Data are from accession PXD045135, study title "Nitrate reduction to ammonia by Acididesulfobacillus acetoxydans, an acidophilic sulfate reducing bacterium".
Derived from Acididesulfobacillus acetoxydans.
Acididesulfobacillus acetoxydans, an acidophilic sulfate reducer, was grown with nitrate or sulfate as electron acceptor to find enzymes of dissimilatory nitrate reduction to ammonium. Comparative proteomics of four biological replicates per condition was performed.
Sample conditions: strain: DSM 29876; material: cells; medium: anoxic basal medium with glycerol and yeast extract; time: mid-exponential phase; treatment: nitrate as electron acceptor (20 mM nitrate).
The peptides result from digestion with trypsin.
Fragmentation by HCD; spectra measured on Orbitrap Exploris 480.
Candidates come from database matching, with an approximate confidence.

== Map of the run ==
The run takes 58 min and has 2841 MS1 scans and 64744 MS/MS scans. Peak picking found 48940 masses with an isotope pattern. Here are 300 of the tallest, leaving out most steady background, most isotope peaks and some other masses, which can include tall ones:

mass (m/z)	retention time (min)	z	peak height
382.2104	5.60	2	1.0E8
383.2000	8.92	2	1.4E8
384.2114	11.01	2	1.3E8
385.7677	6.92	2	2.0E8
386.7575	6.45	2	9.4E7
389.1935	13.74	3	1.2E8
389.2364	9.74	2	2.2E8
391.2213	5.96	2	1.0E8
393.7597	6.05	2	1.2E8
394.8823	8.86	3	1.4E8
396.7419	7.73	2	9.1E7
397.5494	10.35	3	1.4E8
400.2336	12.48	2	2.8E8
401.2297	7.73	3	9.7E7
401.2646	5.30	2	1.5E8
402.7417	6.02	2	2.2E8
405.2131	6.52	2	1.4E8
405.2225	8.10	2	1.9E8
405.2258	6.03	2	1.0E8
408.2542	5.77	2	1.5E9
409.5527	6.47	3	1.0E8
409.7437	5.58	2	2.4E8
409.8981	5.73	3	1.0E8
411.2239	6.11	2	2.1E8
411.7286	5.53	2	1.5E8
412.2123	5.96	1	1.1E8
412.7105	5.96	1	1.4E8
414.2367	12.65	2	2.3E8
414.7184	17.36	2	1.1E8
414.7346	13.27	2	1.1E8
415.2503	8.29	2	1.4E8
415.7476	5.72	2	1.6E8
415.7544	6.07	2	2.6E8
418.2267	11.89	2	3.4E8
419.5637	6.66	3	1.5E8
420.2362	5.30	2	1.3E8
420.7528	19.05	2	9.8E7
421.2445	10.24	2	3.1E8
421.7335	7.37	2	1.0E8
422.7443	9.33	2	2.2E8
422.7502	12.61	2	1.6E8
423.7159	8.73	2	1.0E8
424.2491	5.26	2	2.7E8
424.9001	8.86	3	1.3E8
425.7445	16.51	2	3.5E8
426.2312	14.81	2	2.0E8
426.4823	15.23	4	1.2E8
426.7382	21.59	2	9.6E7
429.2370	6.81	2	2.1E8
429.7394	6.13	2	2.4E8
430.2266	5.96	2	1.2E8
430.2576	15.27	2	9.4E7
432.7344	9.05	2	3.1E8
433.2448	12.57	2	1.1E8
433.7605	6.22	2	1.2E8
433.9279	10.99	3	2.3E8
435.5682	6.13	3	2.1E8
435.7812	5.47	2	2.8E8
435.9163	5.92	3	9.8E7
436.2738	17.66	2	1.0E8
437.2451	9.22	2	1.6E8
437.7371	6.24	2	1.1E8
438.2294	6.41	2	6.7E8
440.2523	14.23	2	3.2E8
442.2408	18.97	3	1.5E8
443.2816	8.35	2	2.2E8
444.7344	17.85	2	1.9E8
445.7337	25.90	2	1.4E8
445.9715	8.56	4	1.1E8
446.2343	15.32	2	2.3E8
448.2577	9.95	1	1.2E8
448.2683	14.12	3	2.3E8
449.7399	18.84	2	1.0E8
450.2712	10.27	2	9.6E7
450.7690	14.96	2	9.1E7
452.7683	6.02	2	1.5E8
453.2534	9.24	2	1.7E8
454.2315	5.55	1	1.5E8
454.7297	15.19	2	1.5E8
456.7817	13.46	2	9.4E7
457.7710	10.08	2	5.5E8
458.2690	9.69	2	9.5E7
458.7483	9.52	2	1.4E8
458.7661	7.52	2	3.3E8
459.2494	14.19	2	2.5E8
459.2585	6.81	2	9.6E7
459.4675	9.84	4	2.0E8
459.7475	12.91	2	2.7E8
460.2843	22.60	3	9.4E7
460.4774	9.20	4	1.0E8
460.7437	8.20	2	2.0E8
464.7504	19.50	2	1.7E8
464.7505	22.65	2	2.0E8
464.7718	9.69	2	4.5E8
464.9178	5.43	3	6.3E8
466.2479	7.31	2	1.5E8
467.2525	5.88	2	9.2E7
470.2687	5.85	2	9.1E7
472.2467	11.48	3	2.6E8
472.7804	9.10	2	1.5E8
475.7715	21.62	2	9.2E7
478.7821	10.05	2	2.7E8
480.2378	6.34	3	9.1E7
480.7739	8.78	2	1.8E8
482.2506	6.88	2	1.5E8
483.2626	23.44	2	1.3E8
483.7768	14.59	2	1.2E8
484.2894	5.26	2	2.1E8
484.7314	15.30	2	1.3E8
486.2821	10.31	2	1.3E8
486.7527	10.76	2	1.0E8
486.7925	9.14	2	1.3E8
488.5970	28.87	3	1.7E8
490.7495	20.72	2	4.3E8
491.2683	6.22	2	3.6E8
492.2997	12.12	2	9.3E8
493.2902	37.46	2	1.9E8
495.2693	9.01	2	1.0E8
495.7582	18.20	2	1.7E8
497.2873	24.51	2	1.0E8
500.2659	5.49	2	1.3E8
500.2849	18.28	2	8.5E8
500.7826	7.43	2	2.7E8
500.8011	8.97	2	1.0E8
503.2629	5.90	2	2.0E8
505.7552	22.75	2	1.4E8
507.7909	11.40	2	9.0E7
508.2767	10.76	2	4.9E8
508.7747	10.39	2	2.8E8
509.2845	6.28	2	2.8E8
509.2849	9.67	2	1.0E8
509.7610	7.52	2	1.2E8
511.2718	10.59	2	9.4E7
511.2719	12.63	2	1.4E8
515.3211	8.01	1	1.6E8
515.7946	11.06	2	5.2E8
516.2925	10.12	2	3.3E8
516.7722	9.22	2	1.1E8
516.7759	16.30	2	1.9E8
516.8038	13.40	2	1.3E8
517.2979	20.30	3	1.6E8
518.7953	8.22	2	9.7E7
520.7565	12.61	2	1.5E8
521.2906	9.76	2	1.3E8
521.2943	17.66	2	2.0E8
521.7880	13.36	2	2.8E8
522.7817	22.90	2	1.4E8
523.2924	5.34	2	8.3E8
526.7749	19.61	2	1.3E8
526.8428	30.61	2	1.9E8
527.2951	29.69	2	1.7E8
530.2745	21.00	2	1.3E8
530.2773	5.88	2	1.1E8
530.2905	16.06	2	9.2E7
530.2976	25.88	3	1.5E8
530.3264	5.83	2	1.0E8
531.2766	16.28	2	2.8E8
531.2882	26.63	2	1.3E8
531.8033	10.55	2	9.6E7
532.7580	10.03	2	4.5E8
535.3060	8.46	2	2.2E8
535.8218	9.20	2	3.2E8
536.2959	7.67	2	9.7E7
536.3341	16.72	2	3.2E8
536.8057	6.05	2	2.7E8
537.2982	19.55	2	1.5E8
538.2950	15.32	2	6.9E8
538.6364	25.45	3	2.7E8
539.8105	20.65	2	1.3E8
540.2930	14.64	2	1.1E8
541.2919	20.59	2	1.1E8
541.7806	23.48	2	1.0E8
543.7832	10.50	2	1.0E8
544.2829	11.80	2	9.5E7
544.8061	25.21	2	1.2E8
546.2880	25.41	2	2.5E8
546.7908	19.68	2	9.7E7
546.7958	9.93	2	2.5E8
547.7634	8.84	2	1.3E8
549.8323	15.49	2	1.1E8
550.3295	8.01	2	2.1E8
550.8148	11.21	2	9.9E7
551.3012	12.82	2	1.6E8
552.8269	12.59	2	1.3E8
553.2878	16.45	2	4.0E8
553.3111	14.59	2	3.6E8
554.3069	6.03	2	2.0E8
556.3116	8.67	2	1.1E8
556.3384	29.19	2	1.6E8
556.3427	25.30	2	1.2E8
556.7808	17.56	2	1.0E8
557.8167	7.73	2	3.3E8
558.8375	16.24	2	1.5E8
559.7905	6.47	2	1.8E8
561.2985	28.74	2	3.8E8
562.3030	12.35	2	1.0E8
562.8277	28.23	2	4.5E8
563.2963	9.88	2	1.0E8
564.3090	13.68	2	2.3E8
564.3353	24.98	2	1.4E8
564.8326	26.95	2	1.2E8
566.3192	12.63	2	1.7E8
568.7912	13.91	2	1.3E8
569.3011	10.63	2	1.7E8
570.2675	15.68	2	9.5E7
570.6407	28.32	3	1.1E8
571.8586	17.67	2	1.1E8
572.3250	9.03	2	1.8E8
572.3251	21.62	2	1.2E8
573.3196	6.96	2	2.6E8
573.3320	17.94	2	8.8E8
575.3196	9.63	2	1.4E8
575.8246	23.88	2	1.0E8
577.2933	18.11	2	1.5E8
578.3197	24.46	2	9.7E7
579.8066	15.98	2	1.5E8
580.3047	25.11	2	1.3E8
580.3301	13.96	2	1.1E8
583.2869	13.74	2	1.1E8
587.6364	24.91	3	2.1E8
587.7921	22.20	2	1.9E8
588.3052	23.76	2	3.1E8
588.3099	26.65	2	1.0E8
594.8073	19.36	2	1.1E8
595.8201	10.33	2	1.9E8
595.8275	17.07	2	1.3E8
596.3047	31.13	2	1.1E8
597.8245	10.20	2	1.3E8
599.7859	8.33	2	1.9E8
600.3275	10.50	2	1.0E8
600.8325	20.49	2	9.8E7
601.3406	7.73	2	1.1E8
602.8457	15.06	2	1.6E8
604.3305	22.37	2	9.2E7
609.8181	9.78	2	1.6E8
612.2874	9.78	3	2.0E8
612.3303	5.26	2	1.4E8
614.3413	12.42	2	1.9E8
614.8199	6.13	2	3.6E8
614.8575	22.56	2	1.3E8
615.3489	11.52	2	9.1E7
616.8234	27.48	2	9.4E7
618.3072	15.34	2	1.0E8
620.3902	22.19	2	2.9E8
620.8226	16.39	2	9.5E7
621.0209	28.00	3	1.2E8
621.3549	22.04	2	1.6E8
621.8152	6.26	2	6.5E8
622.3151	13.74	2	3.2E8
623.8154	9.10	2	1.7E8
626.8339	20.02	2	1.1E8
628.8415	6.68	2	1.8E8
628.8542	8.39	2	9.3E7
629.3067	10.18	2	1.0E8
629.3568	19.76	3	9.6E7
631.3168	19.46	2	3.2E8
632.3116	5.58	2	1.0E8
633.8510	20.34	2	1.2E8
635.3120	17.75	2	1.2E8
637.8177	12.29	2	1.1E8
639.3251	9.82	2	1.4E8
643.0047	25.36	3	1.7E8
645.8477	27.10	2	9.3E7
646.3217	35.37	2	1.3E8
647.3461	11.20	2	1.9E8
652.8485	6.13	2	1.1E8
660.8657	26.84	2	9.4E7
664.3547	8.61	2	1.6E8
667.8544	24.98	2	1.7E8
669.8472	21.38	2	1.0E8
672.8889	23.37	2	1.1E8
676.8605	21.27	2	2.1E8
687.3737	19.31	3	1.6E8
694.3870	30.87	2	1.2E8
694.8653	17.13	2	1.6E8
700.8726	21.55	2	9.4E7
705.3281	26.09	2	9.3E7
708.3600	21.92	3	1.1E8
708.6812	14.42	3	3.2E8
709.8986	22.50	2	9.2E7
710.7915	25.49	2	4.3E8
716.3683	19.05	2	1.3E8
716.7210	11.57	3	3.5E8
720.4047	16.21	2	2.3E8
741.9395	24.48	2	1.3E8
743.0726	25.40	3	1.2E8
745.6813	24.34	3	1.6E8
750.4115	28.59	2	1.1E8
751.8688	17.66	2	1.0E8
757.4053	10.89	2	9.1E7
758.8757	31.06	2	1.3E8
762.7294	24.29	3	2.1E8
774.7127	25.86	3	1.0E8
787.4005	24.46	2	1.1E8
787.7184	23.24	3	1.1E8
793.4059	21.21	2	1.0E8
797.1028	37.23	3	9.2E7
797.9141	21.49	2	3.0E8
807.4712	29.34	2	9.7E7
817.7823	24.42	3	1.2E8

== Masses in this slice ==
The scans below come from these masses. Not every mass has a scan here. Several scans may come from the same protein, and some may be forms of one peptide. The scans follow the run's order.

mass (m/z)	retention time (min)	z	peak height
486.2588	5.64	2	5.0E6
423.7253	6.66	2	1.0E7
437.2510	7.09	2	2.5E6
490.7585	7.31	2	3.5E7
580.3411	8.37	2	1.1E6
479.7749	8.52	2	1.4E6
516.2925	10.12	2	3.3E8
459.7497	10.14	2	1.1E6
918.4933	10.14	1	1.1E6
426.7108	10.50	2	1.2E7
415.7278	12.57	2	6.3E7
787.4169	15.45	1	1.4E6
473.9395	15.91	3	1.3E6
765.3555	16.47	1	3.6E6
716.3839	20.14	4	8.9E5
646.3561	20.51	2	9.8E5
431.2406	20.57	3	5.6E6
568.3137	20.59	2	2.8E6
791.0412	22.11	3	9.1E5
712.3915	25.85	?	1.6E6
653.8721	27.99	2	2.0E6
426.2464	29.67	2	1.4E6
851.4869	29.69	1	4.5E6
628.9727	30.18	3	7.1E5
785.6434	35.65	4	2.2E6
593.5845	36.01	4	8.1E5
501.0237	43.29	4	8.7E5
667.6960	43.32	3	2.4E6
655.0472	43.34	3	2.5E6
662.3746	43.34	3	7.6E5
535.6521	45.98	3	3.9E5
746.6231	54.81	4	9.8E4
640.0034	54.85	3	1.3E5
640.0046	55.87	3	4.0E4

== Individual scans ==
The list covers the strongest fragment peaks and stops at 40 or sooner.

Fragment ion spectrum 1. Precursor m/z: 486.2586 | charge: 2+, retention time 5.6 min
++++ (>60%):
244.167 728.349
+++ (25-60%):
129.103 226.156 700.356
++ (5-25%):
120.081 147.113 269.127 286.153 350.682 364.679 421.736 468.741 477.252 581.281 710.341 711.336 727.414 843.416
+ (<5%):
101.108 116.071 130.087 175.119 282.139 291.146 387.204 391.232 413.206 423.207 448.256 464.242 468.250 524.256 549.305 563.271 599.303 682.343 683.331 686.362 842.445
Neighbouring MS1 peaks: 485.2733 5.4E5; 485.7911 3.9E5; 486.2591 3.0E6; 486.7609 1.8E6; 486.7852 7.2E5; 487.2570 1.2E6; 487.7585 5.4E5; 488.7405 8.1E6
Peak labels: 101.108: imm K; 120.081: imm F; 129.103: y1-H2O; 130.087: y1-NH3; 147.113: y1; 226.156: y2-H2O; 244.167: y2; 269.127: b2-NH3; 282.139: b5-H2O 2+; 286.153: b2; 291.146: b5 2+; 364.679: b6 2+; 391.232: y3; 413.206: b7 2+; 421.736: y7 2+; 423.207: b3; 448.256: y4; 477.252: parent-H2O 2+; 524.256: b4; 549.305: y5; 563.271: b5-H2O; 581.281: b5; 686.362: y6; 700.356: a6; 710.341: b6-H2O; 728.349: b6
Top candidate: ERHTGFPK [99%]

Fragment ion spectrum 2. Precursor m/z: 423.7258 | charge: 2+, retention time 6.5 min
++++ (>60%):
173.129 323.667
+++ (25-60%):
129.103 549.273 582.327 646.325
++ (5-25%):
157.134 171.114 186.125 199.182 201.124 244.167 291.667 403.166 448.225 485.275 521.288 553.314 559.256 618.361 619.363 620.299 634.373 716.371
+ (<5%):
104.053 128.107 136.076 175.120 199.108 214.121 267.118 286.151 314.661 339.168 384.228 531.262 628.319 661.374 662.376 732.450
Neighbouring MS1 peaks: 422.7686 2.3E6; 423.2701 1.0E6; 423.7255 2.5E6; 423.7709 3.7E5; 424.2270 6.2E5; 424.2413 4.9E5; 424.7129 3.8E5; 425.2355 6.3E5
Peak labels: 104.053: imm M; 129.103: y1-H2O; 171.114: PT-CO internal; 173.129: a2; 199.108: PT internal; 201.124: b2; 244.167: y2; 291.667: y6-CH4SO 2+; 314.661: y6-H2O 2+; 323.667: y6 2+; 384.228: y4-CH4SO; 403.166: PTGM[Oxidation] internal; 448.225: y4; 485.275: y5-CH4SO; 531.262: y5-H2O; 549.273: y5; 582.327: y6-CH4SO; 628.319: y6-H2O; 646.325: y6
Top candidate: SIPTGM[Oxidation]PK [99%]

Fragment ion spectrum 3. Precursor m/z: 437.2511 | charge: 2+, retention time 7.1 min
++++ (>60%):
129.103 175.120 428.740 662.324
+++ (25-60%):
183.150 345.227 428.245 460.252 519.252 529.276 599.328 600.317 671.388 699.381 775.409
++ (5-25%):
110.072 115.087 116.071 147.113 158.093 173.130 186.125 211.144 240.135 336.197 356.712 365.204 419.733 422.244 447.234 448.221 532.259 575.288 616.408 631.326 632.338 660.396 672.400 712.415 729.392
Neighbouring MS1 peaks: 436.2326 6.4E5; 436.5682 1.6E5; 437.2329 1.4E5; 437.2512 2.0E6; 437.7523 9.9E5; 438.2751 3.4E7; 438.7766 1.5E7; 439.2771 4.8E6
Peak labels: 158.093: y1-NH3; 175.120: y1; 240.135: b3-H2O; 345.227: y3; 356.712: y6-NH3 2+; 428.245: parent-H2O 2+; 428.740: parent-NH3 2+; 460.252: y4; 529.276: b5; 599.328: y5-NH3; 600.317: b6; 671.388: a7; 699.381: b7; 712.415: y6-NH3
Top candidate: GSLRDAVR [95%]

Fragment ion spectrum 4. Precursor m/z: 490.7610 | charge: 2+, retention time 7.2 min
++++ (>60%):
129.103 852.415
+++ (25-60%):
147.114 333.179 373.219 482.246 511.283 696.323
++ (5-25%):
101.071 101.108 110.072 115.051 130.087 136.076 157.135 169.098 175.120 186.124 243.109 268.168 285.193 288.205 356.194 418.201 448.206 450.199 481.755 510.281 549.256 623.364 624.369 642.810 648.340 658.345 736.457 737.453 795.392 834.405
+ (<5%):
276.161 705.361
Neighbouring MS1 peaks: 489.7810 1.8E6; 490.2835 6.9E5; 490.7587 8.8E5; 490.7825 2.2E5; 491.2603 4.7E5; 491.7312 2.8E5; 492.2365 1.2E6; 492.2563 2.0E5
Peak labels: 101.108: a1; 129.103: y1-H2O; 130.087: y1-NH3; 147.114: y1; 169.098: b2-NH3; 186.124: b2; 268.168: b3-NH3; 285.193: b3; 333.179: y3; 418.201: y8-NH3 2+; 448.206: y4; 481.755: parent-H2O 2+; 482.246: parent-NH3 2+; 549.256: y5; 648.340: b6; 696.323: y6; 705.361: b7; 795.392: y7; 834.405: b8; 852.415: y8
Top candidate: KGVFTDGEK [99%]
Further peaks fit a co-eluting peptide: GGQLIHPTR (2+), giving 115.051: b2; 175.120: y1; 243.109: b3; 356.194: b4; 373.219: y3; 510.281: y4; 623.364: y5

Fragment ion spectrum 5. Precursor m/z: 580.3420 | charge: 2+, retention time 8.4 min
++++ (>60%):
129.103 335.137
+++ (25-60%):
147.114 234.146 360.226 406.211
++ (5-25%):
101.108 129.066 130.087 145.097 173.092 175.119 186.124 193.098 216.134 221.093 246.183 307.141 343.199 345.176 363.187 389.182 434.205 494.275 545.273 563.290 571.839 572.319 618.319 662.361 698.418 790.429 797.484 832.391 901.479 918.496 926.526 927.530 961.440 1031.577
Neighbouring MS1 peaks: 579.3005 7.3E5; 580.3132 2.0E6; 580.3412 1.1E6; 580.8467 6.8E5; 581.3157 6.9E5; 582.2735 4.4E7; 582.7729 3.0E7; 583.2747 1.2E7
Peak labels: 101.108: a1; 129.103: y1-H2O; 130.087: y1-NH3; 147.114: y1; 216.134: y2-H2O; 234.146: y2; 345.176: y3-H2O; 363.187: y3; 662.361: y6; 698.418: b6; 790.429: y7; 797.484: b7; 901.479: y8-NH3; 918.496: y8; 926.526: b8; 927.530: b8 iso1; 1031.577: y9
Top candidate: KLQQSLVESK [99%]

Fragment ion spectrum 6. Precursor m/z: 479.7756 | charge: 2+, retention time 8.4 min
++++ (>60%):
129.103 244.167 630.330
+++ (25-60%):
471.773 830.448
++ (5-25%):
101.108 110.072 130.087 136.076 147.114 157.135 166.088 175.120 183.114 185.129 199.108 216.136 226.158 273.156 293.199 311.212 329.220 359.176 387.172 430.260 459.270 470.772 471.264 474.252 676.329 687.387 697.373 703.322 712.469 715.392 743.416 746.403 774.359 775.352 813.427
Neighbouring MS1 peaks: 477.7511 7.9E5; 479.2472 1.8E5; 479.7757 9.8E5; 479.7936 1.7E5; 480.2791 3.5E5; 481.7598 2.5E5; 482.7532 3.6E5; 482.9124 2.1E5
Peak labels: 101.108: a1; 129.103: y1-H2O; 130.087: y1-NH3; 147.114: y1; 199.108: b2-NH3; 216.136: b2; 226.158: y2-H2O; 244.167: y2; 311.212: b3-H2O; 329.220: b3; 387.172: PTGM internal; 470.772: parent-H2O 2+; 471.264: parent-NH3 2+; 630.330: y6; 687.387: a7; 697.373: b7-H2O; 715.392: b7; 743.416: y7; 813.427: y8-NH3; 830.448: y8
Top candidate: KSIPTGMPK [99%]

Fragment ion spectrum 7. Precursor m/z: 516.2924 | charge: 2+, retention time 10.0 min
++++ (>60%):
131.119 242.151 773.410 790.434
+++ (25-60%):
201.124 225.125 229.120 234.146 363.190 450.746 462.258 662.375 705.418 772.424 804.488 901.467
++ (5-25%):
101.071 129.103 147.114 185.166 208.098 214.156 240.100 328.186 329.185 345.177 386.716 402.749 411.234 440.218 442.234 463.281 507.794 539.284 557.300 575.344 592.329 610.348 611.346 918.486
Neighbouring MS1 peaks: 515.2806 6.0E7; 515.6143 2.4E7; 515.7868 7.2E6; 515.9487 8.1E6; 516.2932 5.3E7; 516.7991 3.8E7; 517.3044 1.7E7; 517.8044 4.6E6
Against scan 5, the neutral mass is about 128.10 Da lighter. Recurring here: that scan's y1, y2, y3, y6, y7 and y8.
Peak labels: 101.071: imm Q; 129.103: y1-H2O; 147.114: y1; 201.124: SL internal; 214.156: a2; 225.125: b2-NH3; 229.120: VE internal; 234.146: y2; 242.151: b2; 329.185: QSL internal; 345.177: y3-H2O; 363.190: y3; 386.716: y7-H2O 2+; 440.218: b4-NH3; 450.746: y8-H2O 2+; 462.258: y4; 575.344: y5; 662.375: y6; 772.424: y7-H2O; 773.410: y7-NH3; 790.434: y7; 901.467: y8-NH3; 918.486: y8
Top candidate: LQQSLVESK [99%]

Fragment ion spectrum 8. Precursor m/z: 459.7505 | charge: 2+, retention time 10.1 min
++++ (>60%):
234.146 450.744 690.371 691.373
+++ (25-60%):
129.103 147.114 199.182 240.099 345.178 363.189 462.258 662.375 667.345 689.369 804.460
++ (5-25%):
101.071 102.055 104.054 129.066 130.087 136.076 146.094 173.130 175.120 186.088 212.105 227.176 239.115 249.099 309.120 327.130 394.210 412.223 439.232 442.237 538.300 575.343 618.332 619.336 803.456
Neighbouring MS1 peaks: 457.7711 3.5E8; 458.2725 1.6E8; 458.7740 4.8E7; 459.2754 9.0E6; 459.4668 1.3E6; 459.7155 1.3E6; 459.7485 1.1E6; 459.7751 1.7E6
Compared with scan 7, this peptide measures about 113.08 Da lighter. The two peak together, so the shorter may have broken off the longer in the ion source. The peaks in common include that scan's y1, y2, y3, y4, y5 and y6.
Peak labels: 101.071: a1; 102.055: imm E; 129.103: y1-H2O; 130.087: y1-NH3; 147.114: y1; 234.146: y2; 239.115: b2-H2O; 240.099: b2-NH3; 327.130: b3-NH3; 345.178: y3-H2O; 363.189: y3; 439.232: b4-H2O; 450.744: parent-H2O 2+; 462.258: y4; 538.300: b5-H2O; 575.343: y5; 662.375: y6; 667.345: b6-H2O
Top candidate: QQSLVESK [99%]

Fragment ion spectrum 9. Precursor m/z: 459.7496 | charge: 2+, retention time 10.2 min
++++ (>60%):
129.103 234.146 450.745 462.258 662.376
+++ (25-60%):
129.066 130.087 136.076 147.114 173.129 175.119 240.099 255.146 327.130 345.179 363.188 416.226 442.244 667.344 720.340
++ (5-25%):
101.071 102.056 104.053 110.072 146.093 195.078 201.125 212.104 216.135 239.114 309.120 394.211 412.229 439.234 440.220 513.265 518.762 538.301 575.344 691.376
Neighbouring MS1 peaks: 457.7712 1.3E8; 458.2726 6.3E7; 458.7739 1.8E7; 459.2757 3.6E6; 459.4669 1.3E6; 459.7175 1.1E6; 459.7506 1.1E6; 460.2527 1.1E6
Same precursor as scan 8 and at about the same time. Recurring here: that scan's y1, y2, y3, y4, y5 and y6.
Peak labels: 101.071: a1; 102.056: imm E; 129.103: y1-H2O; 130.087: y1-NH3; 147.114: y1; 173.129: SL-CO internal; 201.125: SL internal; 216.135: y2-H2O; 234.146: y2; 239.114: b2-H2O; 240.099: b2-NH3; 327.130: b3-NH3; 345.179: y3-H2O; 363.188: y3; 439.234: b4-H2O; 440.220: b4-NH3; 450.745: parent-H2O 2+; 462.258: y4; 538.301: b5-H2O; 575.344: y5; 662.376: y6; 667.344: b6-H2O
Top candidate: QQSLVESK [99%]

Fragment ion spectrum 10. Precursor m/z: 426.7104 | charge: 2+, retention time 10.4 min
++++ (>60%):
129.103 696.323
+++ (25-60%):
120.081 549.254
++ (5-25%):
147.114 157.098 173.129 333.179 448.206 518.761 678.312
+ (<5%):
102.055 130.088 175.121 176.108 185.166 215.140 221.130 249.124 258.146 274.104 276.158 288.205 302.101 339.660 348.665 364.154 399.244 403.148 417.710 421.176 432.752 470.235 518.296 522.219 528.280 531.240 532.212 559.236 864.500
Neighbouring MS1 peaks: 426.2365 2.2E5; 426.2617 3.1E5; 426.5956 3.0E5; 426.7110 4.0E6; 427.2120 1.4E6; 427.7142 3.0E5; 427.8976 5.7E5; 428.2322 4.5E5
Relative to scan 4, the neutral mass is about 128.10 Da lighter. Shared peaks include that scan's y1, y3, y4, y5 and y6. Shifted by that mass: scan 4's b3 to 157.098 (b2 here).
Peak labels: 102.055: imm E; 120.081: imm F; 129.103: a2; 130.088: y1-NH3; 147.114: y1; 157.098: b2; 221.130: FT-CO internal; 249.124: FT internal; 258.146: y2-H2O; 274.104: TDG internal; 276.158: y2; 302.101: DGE internal; 333.179: y3; 339.660: y6-H2O 2+; 348.665: y6 2+; 364.154: FTD internal; 403.148: TDGE internal; 417.710: parent-H2O 2+; 421.176: FTDG internal; 448.206: y4; 531.240: y5-H2O; 549.254: y5; 678.312: y6-H2O; 696.323: y6
Top candidate: GVFTDGEK [99%]

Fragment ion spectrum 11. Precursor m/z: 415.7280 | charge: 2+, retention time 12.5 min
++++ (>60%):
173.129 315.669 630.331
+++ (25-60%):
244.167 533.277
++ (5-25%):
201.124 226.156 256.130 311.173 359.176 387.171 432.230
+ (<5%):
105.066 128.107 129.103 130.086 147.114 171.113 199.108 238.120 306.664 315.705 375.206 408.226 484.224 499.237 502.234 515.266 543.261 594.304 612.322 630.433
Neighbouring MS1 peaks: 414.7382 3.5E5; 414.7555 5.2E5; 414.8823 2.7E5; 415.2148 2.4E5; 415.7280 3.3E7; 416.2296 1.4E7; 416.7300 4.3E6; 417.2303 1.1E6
Compared with scan 2, this peptide measures about 16.00 Da lighter. Recurring here: that scan's b2 and y2. Shifted by that mass, divided by the ion's charge: scan 2's y4 to 432.230, y5 to 533.277, y6 to 630.331, y6 2+ to 315.669.
Peak labels: 129.103: y1-H2O; 130.086: y1-NH3; 147.114: y1; 171.113: PT-CO internal; 173.129: a2; 199.108: PT internal; 201.124: b2; 226.156: y2-H2O; 238.120: PTG-H2O internal; 244.167: y2; 256.130: PTG internal; 306.664: y6-H2O 2+; 315.669: y6 2+; 375.206: y3; 387.171: PTGM internal; 432.230: y4; 484.224: PTGMP internal; 515.266: y5-H2O; 533.277: y5; 612.322: y6-H2O; 630.331: y6
Top candidate: SIPTGMPK [99%]

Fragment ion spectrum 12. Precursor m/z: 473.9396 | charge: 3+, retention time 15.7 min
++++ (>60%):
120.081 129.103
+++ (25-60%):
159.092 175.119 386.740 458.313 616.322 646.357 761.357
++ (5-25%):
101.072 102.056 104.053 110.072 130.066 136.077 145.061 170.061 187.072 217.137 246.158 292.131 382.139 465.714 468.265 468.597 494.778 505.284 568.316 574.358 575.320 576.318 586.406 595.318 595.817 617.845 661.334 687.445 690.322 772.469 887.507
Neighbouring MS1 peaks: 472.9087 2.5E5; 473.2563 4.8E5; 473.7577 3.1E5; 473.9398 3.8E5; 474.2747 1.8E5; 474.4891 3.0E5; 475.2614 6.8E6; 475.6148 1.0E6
Against scan 4, the neutral mass is about 439.29 Da heavier. Shifted by that mass: that scan's y1 to 586.406 (y5 here), y3 to 772.469 (y7 here), y4 to 887.507 (y8 here).
Peak labels: 102.056: imm E; 120.081: imm F; 175.119: y1; 386.740: y7 2+; 458.313: y4; 468.265: parent-NH3 3+; 468.597: parent-NH3 3+ iso1; 494.778: y9 2+; 568.316: y10 2+; 586.406: y5; 617.845: y11 2+; 646.357: y12 2+; 772.469: y7; 887.507: y8
Top candidate: KGVFTDGEKAVLR [99%]

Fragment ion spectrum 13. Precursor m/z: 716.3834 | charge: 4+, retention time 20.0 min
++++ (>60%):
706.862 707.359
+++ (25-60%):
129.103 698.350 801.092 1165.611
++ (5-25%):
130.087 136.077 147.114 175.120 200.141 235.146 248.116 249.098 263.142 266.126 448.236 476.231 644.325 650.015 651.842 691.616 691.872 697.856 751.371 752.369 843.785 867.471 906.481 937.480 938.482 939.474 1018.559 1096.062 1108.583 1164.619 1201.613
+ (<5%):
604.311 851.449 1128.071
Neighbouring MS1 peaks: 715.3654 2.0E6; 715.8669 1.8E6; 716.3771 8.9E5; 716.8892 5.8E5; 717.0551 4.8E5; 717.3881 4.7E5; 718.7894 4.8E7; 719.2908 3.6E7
Peak labels: 129.103: y1-H2O; 130.087: y1-NH3; 136.077: imm Y; 147.114: y1; 200.141: y2-H2O; 235.146: a2; 263.142: b2; 691.616: y24 4+; 691.872: y24 4+ iso1; 801.092: y21 3+; 843.785: y22 3+; 867.471: y23 3+; 1096.062: y19 2+; 1164.619: b20-H2O 2+
Top candidate: VYAKPLVQGESRYPLTEEERDAIAK [60%] / anything else [40%]

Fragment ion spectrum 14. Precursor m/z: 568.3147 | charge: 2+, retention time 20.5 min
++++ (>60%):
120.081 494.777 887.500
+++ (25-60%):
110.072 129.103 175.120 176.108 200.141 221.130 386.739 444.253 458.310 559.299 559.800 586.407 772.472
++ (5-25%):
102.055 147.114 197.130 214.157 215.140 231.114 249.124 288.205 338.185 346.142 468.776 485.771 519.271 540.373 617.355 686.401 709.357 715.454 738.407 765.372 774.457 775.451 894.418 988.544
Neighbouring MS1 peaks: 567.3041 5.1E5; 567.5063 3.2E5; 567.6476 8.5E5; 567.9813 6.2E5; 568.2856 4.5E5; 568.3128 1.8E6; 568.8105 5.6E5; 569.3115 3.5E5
Relative to scan 12, this peptide measures about 284.18 Da lighter. The peaks in common include that scan's y1, y4, y5, y7, y7 2+, y8 and y9 2+.
Peak labels: 102.055: imm E; 120.081: imm F; 175.120: y1; 200.141: KA internal; 221.130: a2; 231.114: b2-H2O; 249.124: b2; 288.205: y2; 346.142: b3-H2O; 386.739: y7 2+; 444.253: y8 2+; 458.310: y4; 485.771: y9-H2O 2+; 494.777: y9 2+; 559.800: parent-NH3 2+; 586.407: y5; 715.454: y6; 772.472: y7; 887.500: y8; 988.544: y9
Top candidate: FTDGEKAVLR [99%]

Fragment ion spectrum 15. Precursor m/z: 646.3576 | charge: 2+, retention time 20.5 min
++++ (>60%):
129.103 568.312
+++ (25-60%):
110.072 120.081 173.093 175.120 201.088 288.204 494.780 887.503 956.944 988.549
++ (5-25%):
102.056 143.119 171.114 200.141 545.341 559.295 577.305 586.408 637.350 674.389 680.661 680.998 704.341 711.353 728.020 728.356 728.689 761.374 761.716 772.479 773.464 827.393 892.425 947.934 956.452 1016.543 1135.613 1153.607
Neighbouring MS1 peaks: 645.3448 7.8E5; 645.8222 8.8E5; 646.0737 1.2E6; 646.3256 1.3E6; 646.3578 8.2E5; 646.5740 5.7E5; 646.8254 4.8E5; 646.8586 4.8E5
Relative to scan 12, this peptide measures about 128.10 Da lighter. The peaks in common include scan 12's y1, y5, y7, y8, y9 2+ and y10 2+.
Peak labels: 102.056: imm E; 120.081: imm F; 129.103: a2; 143.119: AV-CO internal; 171.114: AV internal; 175.120: y1; 200.141: KA internal; 288.204: y2; 494.780: y9 2+; 559.295: b11 2+; 568.312: y10 2+; 586.408: y5; 637.350: parent-H2O 2+; 772.479: y7; 887.503: y8; 988.549: y9; 1135.613: y10
Top candidate: GVFTDGEKAVLR [99%]
Further peaks fit a co-eluting peptide: EAVVAAKEETMHMHNEVEKEIR (4+), giving 201.088: b2; 545.341: y4; 674.389: y5; 1016.543: y8; 1153.607: y9

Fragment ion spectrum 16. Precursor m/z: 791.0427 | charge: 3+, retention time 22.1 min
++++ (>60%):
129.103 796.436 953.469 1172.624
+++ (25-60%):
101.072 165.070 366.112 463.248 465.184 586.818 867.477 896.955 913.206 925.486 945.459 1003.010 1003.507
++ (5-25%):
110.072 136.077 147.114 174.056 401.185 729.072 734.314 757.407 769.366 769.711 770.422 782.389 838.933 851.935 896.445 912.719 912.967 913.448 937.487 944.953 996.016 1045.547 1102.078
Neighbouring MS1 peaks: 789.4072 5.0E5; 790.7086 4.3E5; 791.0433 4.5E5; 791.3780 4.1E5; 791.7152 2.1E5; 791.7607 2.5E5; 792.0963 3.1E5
Peak labels: -
Top candidate: no reliable match

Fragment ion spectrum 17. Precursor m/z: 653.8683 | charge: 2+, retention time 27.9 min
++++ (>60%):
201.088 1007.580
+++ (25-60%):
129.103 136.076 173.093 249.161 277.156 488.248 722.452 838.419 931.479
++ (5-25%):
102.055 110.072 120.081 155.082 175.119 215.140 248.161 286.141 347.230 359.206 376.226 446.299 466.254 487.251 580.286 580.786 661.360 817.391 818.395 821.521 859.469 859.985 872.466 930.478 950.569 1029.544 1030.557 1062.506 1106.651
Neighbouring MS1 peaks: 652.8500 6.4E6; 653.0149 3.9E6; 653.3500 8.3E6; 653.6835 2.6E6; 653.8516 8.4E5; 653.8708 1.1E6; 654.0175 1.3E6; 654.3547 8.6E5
Peak labels: 102.055: imm E; 129.103: y1-H2O; 136.076: imm Y; 173.093: a2; 201.088: b2; 248.161: y2; 286.141: EVG internal; 347.230: y3; 376.226: VYL internal; 446.299: y4; 722.452: y6; 821.521: y7; 950.569: y8; 1007.580: y9; 1106.651: y10
Top candidate: AEVGEVYLVVTK [99%]

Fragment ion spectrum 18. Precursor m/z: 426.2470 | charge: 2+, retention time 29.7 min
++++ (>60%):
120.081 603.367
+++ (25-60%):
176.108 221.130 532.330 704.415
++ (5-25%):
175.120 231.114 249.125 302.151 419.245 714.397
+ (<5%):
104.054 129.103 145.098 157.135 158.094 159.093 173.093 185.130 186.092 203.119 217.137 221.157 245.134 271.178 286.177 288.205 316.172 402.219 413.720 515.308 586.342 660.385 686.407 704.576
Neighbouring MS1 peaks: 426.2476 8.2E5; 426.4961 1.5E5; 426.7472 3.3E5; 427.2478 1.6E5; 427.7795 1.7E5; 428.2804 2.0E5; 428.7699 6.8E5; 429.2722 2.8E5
Peak labels: 104.054: imm M; 120.081: imm F; 145.098: TA-CO internal; 157.135: AL-CO internal; 158.094: y1-NH3; 173.093: TA internal; 175.120: y1; 185.130: AL internal; 217.137: LM-CO internal; 221.130: a2; 231.114: b2-H2O; 245.134: LM internal; 249.125: b2; 271.178: y2-NH3; 286.177: TAL internal; 288.205: y2; 302.151: b3-H2O; 316.172: ALM internal; 402.219: y3-NH3; 419.245: y3; 515.308: y4-NH3; 532.330: y4; 586.342: y5-NH3; 603.367: y5; 686.407: y6-H2O; 704.415: y6
Top candidate: FTALMLR [99%]

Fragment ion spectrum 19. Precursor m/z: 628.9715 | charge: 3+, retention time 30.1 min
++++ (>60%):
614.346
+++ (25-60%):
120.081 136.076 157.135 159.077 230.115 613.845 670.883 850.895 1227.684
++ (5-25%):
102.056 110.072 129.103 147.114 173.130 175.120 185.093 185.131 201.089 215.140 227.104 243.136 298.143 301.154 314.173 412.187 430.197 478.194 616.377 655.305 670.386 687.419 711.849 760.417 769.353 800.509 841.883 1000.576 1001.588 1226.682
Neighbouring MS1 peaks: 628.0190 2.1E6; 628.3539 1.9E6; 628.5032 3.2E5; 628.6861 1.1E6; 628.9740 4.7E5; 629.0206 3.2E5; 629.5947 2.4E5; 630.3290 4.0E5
Peak labels: 102.056: imm E; 129.103: y1-H2O; 136.076: imm Y; 147.114: y1; 157.135: a2; 185.131: b2; 655.305: y12 2+; 711.849: y13 2+; 841.883: y15-H2O 2+; 850.895: y15 2+
Top candidate: ALYDLPDEAVSVQAVEK with a calcium ion in place of two protons (+37.947 Da); the site is not settled [40%] / anything else [60%]

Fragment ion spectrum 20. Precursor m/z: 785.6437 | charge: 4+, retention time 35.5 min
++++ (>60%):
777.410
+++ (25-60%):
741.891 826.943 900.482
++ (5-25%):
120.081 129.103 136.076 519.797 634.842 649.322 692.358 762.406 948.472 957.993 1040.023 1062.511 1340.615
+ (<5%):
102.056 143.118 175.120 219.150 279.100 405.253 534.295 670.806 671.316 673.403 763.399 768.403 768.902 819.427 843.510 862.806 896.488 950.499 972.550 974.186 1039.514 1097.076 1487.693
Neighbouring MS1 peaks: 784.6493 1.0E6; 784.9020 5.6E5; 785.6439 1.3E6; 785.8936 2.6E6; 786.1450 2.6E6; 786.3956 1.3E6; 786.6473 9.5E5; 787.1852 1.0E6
Peak labels: 102.056: imm E; 120.081: imm F; 136.076: imm Y; 175.120: y1; 279.100: YD internal; 405.253: b3; 519.797: y9 2+; 534.295: b4; 634.842: y11 2+; 649.322: b5; 670.806: b11 2+; 692.358: y12 2+; 741.891: y13 2+; 762.406: b6; 768.403: y14-H2O 2+; 768.902: y14-NH3 2+; 777.410: y14 2+; 819.427: b7; 826.943: y15 2+; 900.482: y16 2+; 948.472: b8; 957.993: y17 2+; 1039.514: y18 2+; 1040.023: y18 2+ iso1; 1062.511: b9; 1340.615: b11; 1487.693: b12
Top candidate: KYLEDLGENYDFVAVDTEAGLEHISRR [99%]

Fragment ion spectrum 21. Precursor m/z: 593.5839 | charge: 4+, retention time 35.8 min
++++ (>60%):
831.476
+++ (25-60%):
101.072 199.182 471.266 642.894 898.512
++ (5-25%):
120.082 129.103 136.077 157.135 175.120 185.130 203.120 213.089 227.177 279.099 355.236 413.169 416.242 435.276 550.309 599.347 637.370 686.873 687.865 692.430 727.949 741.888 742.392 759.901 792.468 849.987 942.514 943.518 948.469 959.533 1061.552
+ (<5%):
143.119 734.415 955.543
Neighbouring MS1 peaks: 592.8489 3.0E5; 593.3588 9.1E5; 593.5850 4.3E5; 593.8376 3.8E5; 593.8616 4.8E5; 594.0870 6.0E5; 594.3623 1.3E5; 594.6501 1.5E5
Peak labels: 101.072: imm Q; 136.077: imm Y; 157.135: a2; 175.120: y1; 185.130: b2; 413.169: PDEA internal; 599.347: y16 3+; 642.894: y11 2+; 692.430: y12 2+; 727.949: y13 2+; 792.468: y14 2+; 849.987: y15 2+; 898.512: y16 2+
Top candidate: ALYDLPDEAVSVQAVEKIVRR [90%]
Further peaks fit a co-eluting peptide: LLQPALDFLR (2+), giving 227.177: b2; 355.236: b3; 435.276: y3; 831.476: y7; 959.533: y8

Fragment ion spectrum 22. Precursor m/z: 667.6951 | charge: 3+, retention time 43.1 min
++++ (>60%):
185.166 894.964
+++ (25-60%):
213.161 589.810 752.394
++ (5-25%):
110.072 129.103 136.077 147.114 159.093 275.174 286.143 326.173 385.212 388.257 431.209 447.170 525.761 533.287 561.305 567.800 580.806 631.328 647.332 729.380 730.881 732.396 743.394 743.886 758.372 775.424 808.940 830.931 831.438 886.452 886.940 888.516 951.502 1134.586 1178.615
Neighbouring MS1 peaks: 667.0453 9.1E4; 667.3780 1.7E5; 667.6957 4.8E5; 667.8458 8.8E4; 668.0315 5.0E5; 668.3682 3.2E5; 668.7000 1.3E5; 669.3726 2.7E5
Peak labels: 129.103: y1-H2O; 147.114: y1; 185.166: a2; 213.161: b2; 275.174: y3; 286.143: IGD internal; 326.173: DIP internal; 385.212: b4; 388.257: y4; 580.806: y11-H2O 2+; 589.810: y11 2+; 647.332: y12 2+; 743.394: y14-H2O 2+; 743.886: y14-NH3 2+; 752.394: y14 2+; 808.940: y15 2+; 886.452: y17-NH3 2+; 894.964: y17 2+; 951.502: y18 2+; 1178.615: y11
Top candidate: VIGDIPLDPLVVTQDLAGK and a calcium ion in place of two protons (+37.947 Da), position not fixed by the fragments [90%]

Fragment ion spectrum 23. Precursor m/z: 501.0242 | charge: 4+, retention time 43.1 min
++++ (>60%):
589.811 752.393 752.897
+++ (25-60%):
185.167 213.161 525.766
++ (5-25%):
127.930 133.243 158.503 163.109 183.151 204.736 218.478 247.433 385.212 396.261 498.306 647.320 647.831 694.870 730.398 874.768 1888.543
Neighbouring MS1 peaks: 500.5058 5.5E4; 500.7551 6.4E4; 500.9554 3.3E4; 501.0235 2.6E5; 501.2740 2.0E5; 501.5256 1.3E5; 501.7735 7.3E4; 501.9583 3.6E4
Peak labels: 185.167: a2; 213.161: b2; 385.212: b4; 589.811: y11 2+; 647.320: y12 2+; 694.870: y13-H2O 2+; 752.393: y14 2+; 752.897: y14 2+ iso1
Top candidate: VIGDIPLDPLVVTQDLAGK and a calcium ion in place of two protons (+37.947 Da), position not fixed by the fragments [40%] / anything else [60%]

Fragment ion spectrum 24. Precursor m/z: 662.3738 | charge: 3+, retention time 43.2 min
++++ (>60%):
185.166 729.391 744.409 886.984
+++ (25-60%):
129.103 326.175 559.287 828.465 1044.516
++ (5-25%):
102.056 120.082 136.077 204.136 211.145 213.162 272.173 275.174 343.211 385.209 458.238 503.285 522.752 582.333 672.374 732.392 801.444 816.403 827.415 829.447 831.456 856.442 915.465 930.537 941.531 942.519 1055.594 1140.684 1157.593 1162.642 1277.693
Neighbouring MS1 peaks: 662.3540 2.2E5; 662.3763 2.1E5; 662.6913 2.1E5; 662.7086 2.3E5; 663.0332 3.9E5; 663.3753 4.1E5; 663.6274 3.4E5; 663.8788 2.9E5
Compared with scan 22, the neutral mass is about 15.96 Da lighter. Recurring here: scan 22's b2, b4 and y3. Moved by the same mass, divided by the ion's charge: that scan's y14 2+ to 744.409, y17 2+ to 886.984.
Peak labels: 129.103: y1-H2O; 185.166: a2; 204.136: y2; 211.145: IP internal; 213.162: b2; 275.174: y3; 326.175: DIP internal; 385.209: b4; 503.285: y5; 732.392: y7; 744.409: y14 2+; 827.415: b8-H2O; 831.456: y8; 886.984: y17 2+; 930.537: y9; 942.519: b9; 1055.594: b10; 1140.684: y11; 1277.693: y12
Top candidate: VIGDIPLDPLVVTQDLAGK and a sodium ion in place of a proton (+21.982 Da), position not fixed by the fragments [90%]

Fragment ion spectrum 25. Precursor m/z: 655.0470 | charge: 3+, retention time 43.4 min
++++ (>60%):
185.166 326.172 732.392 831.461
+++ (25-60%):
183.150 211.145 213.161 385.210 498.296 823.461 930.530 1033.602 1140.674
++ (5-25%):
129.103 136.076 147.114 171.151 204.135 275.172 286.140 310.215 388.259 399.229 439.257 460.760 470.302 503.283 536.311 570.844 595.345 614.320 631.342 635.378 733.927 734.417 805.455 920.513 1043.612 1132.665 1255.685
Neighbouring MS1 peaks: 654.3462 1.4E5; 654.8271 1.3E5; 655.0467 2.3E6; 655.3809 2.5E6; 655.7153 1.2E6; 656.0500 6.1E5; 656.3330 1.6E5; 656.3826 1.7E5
Relative to scan 24, the neutral mass is about 21.98 Da lighter. Shared peaks include scan 24's b4, y2, y3, y5, y7, y8, y9 and y11. Shifted by that mass: scan 24's b10 to 1033.602, y12 to 1255.685.
Peak labels: 129.103: y1-H2O; 147.114: y1; 183.150: IP-CO internal; 185.166: a2; 204.135: y2; 211.145: IP internal; 213.161: b2; 275.172: y3; 286.140: IGD internal; 310.215: PLV internal; 326.172: DIP internal; 385.210: b4; 388.259: y4; 399.229: IGDI internal; 439.257: DIPL internal; 470.302: a5; 498.296: b5; 503.283: y5; 536.311: PLDPL internal; 570.844: y11 2+; 595.345: b6; 614.320: y6-NH3; 631.342: y6; 635.378: PLDPLV internal; 732.392: y7; 805.455: b8-H2O; 823.461: b8; 831.461: y8; 920.513: b9; 930.530: y9; 1033.602: b10; 1043.612: y10; 1132.665: b11; 1140.674: y11; 1255.685: y12
Top candidate: VIGDIPLDPLVVTQDLAGK [99%]

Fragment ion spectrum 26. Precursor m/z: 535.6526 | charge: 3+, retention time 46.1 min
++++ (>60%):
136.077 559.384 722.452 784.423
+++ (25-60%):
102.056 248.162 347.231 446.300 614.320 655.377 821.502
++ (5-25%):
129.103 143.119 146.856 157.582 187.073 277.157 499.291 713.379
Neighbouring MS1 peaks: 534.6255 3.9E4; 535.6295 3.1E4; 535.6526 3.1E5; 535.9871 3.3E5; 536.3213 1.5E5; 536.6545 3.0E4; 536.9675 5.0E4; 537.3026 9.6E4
Compared with scan 17, this peptide measures about 298.21 Da heavier. Recurring here: scan 17's y2, y3, y4 and y6. Shifted by that mass: scan 17's b2 to 499.291 (b5 here).
Peak labels: 102.056: imm E; 129.103: y1-H2O; 136.077: imm Y; 143.119: a2; 187.073: GE internal; 248.162: y2; 277.157: YL internal; 347.231: y3; 446.300: y4; 499.291: b5; 559.384: y5; 655.377: b7; 722.452: y6; 784.423: b8
Top candidate: GLKAEVGEVYLVVTK [99%]

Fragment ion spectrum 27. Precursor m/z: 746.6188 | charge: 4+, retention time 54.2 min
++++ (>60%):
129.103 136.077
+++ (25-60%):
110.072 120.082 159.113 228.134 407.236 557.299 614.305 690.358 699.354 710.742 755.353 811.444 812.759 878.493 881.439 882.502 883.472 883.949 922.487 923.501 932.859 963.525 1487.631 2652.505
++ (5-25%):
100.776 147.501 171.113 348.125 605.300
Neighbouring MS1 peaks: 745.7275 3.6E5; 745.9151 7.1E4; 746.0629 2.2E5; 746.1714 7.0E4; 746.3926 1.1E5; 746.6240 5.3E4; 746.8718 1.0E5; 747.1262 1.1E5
Peak labels: 110.072: imm H; 120.082: imm F; 136.077: imm Y; 605.300: y11-H2O 2+; 614.305: y11 2+; 690.358: y13-H2O 2+; 699.354: y13 2+; 811.444: y7
Top candidate: KYLEDLGENYDFVAVDTEAGLEHISR [60%] / anything else [40%]

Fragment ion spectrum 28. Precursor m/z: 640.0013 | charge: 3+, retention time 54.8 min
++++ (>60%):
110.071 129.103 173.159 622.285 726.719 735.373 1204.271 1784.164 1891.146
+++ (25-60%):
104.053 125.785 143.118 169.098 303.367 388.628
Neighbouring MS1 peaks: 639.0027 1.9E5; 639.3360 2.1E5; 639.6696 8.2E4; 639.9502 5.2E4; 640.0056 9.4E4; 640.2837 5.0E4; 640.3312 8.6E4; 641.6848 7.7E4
Peak labels: 104.053: imm M; 110.071: imm H; 622.285: y6; 735.373: y7
Top candidate: TIPHIDIM[Oxidation]FVISDSSAR [60%] / anything else [40%]

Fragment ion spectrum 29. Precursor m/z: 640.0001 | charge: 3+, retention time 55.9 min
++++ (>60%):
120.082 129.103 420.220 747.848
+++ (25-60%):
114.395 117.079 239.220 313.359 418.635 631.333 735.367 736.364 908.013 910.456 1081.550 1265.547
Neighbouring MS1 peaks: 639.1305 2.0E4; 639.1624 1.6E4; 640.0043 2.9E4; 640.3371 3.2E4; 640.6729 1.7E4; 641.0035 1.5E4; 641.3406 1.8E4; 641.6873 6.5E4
Peak labels: 120.082: imm F; 420.220: y4; 735.367: y7
Top candidate: TIPHIDIM[Oxidation]FVISDSSAR [60%] / anything else [40%]

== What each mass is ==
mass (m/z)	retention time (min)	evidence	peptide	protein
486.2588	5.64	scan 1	ERHTGFPK	CRISPR system Cmr subunit Cmr4 (A0A8S0VYA5)
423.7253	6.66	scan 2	SIPTGM[Oxidation]PK	CobQ/CobB/MinD/ParA nucleotide binding domain protein (A0A8S0X144)
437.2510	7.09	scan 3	GSLRDAVR	CRISPR system Cmr subunit Cmr4 (A0A8S0VYA5)
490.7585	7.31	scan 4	KGVFTDGEK	CRISPR system Cmr subunit Cmr4 (A0A8S0VYA5)
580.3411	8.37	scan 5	KLQQSLVESK	CobQ/CobB/MinD/ParA nucleotide binding domain protein (A0A8S0X144)
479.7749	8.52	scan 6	KSIPTGMPK	CobQ/CobB/MinD/ParA nucleotide binding domain protein (A0A8S0X144)
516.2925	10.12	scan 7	LQQSLVESK	CobQ/CobB/MinD/ParA nucleotide binding domain protein (A0A8S0X144)
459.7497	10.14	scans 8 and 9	QQSLVESK	CobQ/CobB/MinD/ParA nucleotide binding domain protein (A0A8S0X144)
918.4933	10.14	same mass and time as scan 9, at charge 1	QQSLVESK	CobQ/CobB/MinD/ParA nucleotide binding domain protein (A0A8S0X144)
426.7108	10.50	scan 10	GVFTDGEK	CRISPR system Cmr subunit Cmr4 (A0A8S0VYA5)
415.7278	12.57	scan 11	SIPTGMPK	CobQ/CobB/MinD/ParA nucleotide binding domain protein (A0A8S0X144)
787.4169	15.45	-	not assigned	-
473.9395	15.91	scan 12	KGVFTDGEKAVLR	CRISPR system Cmr subunit Cmr4 (A0A8S0VYA5)
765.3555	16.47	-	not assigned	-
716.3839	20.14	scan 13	VYAKPLVQGESRYPLTEEERDAIAK (uncertain)	DUF4446 family protein (A0A8S0WVR8), if the peptide is right
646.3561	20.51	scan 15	GVFTDGEKAVLR	CRISPR system Cmr subunit Cmr4 (A0A8S0VYA5)
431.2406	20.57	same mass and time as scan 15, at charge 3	GVFTDGEKAVLR	CRISPR system Cmr subunit Cmr4 (A0A8S0VYA5)
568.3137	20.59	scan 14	FTDGEKAVLR	CRISPR system Cmr subunit Cmr4 (A0A8S0VYA5)
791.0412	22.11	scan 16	not assigned	-
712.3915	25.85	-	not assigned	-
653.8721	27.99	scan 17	AEVGEVYLVVTK	CobQ/CobB/MinD/ParA nucleotide binding domain protein (A0A8S0X144)
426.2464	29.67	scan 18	FTALMLR	CobQ/CobB/MinD/ParA nucleotide binding domain protein (A0A8S0X144)
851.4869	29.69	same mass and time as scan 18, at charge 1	FTALMLR	CobQ/CobB/MinD/ParA nucleotide binding domain protein (A0A8S0X144)
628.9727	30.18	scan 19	ALYDLPDEAVSVQAVEK, carrying a calcium ion in place of two protons (+37.947 Da) at an undetermined site (only a guess)	CobQ/CobB/MinD/ParA nucleotide binding domain protein (A0A8S0X144), if the peptide is right
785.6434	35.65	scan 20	KYLEDLGENYDFVAVDTEAGLEHISRR	CobQ/CobB/MinD/ParA nucleotide binding domain protein (A0A8S0X144)
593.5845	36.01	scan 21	ALYDLPDEAVSVQAVEKIVRR	CobQ/CobB/MinD/ParA nucleotide binding domain protein (A0A8S0X144)
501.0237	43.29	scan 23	VIGDIPLDPLVVTQDLAGK + a calcium ion in place of two protons (+37.947 Da) (site open) (only a guess)	CobQ/CobB/MinD/ParA nucleotide binding domain protein (A0A8S0X144), if the peptide is right
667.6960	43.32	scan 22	VIGDIPLDPLVVTQDLAGK plus a calcium ion in place of two protons (+37.947 Da), site not determined	CobQ/CobB/MinD/ParA nucleotide binding domain protein (A0A8S0X144)
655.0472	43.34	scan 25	VIGDIPLDPLVVTQDLAGK	CobQ/CobB/MinD/ParA nucleotide binding domain protein (A0A8S0X144)
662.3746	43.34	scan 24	VIGDIPLDPLVVTQDLAGK with a sodium ion in place of a proton (+21.982 Da) (unlocalised)	CobQ/CobB/MinD/ParA nucleotide binding domain protein (A0A8S0X144)
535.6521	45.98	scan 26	GLKAEVGEVYLVVTK	CobQ/CobB/MinD/ParA nucleotide binding domain protein (A0A8S0X144)
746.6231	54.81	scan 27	KYLEDLGENYDFVAVDTEAGLEHISR (uncertain)	CobQ/CobB/MinD/ParA nucleotide binding domain protein (A0A8S0X144), if the peptide is right
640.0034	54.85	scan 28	TIPHIDIM[Oxidation]FVISDSSAR (uncertain)	CobQ/CobB/MinD/ParA nucleotide binding domain protein (A0A8S0X144), if the peptide is right
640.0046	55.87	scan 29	TIPHIDIM[Oxidation]FVISDSSAR (uncertain)	CobQ/CobB/MinD/ParA nucleotide binding domain protein (A0A8S0X144), if the peptide is right

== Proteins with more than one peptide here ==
- Scans 1, 3, 4, 10, 12, 14 and 15: 7 peptides of CRISPR system Cmr subunit Cmr4 (DEACI_0430, A0A8S0VYA5). These scans cover residues 34-41, 49-56 and 266-278 of its 319 residues.
- Scans 2, 5, 6, 7, 8, 9, 11, 17, 18, 20, 21, 22, 24, 25 and 26: 11 peptides of CobQ/CobB/MinD/ParA nucleotide binding domain protein (DEACI_0223, A0A8S0X144). These scans cover residues 18-24, 69-77, 84-93, 118-144, 175-189 and 209-248 of its 253 residues. Scans 19, 23, 27, 28 and 29 may belong here too.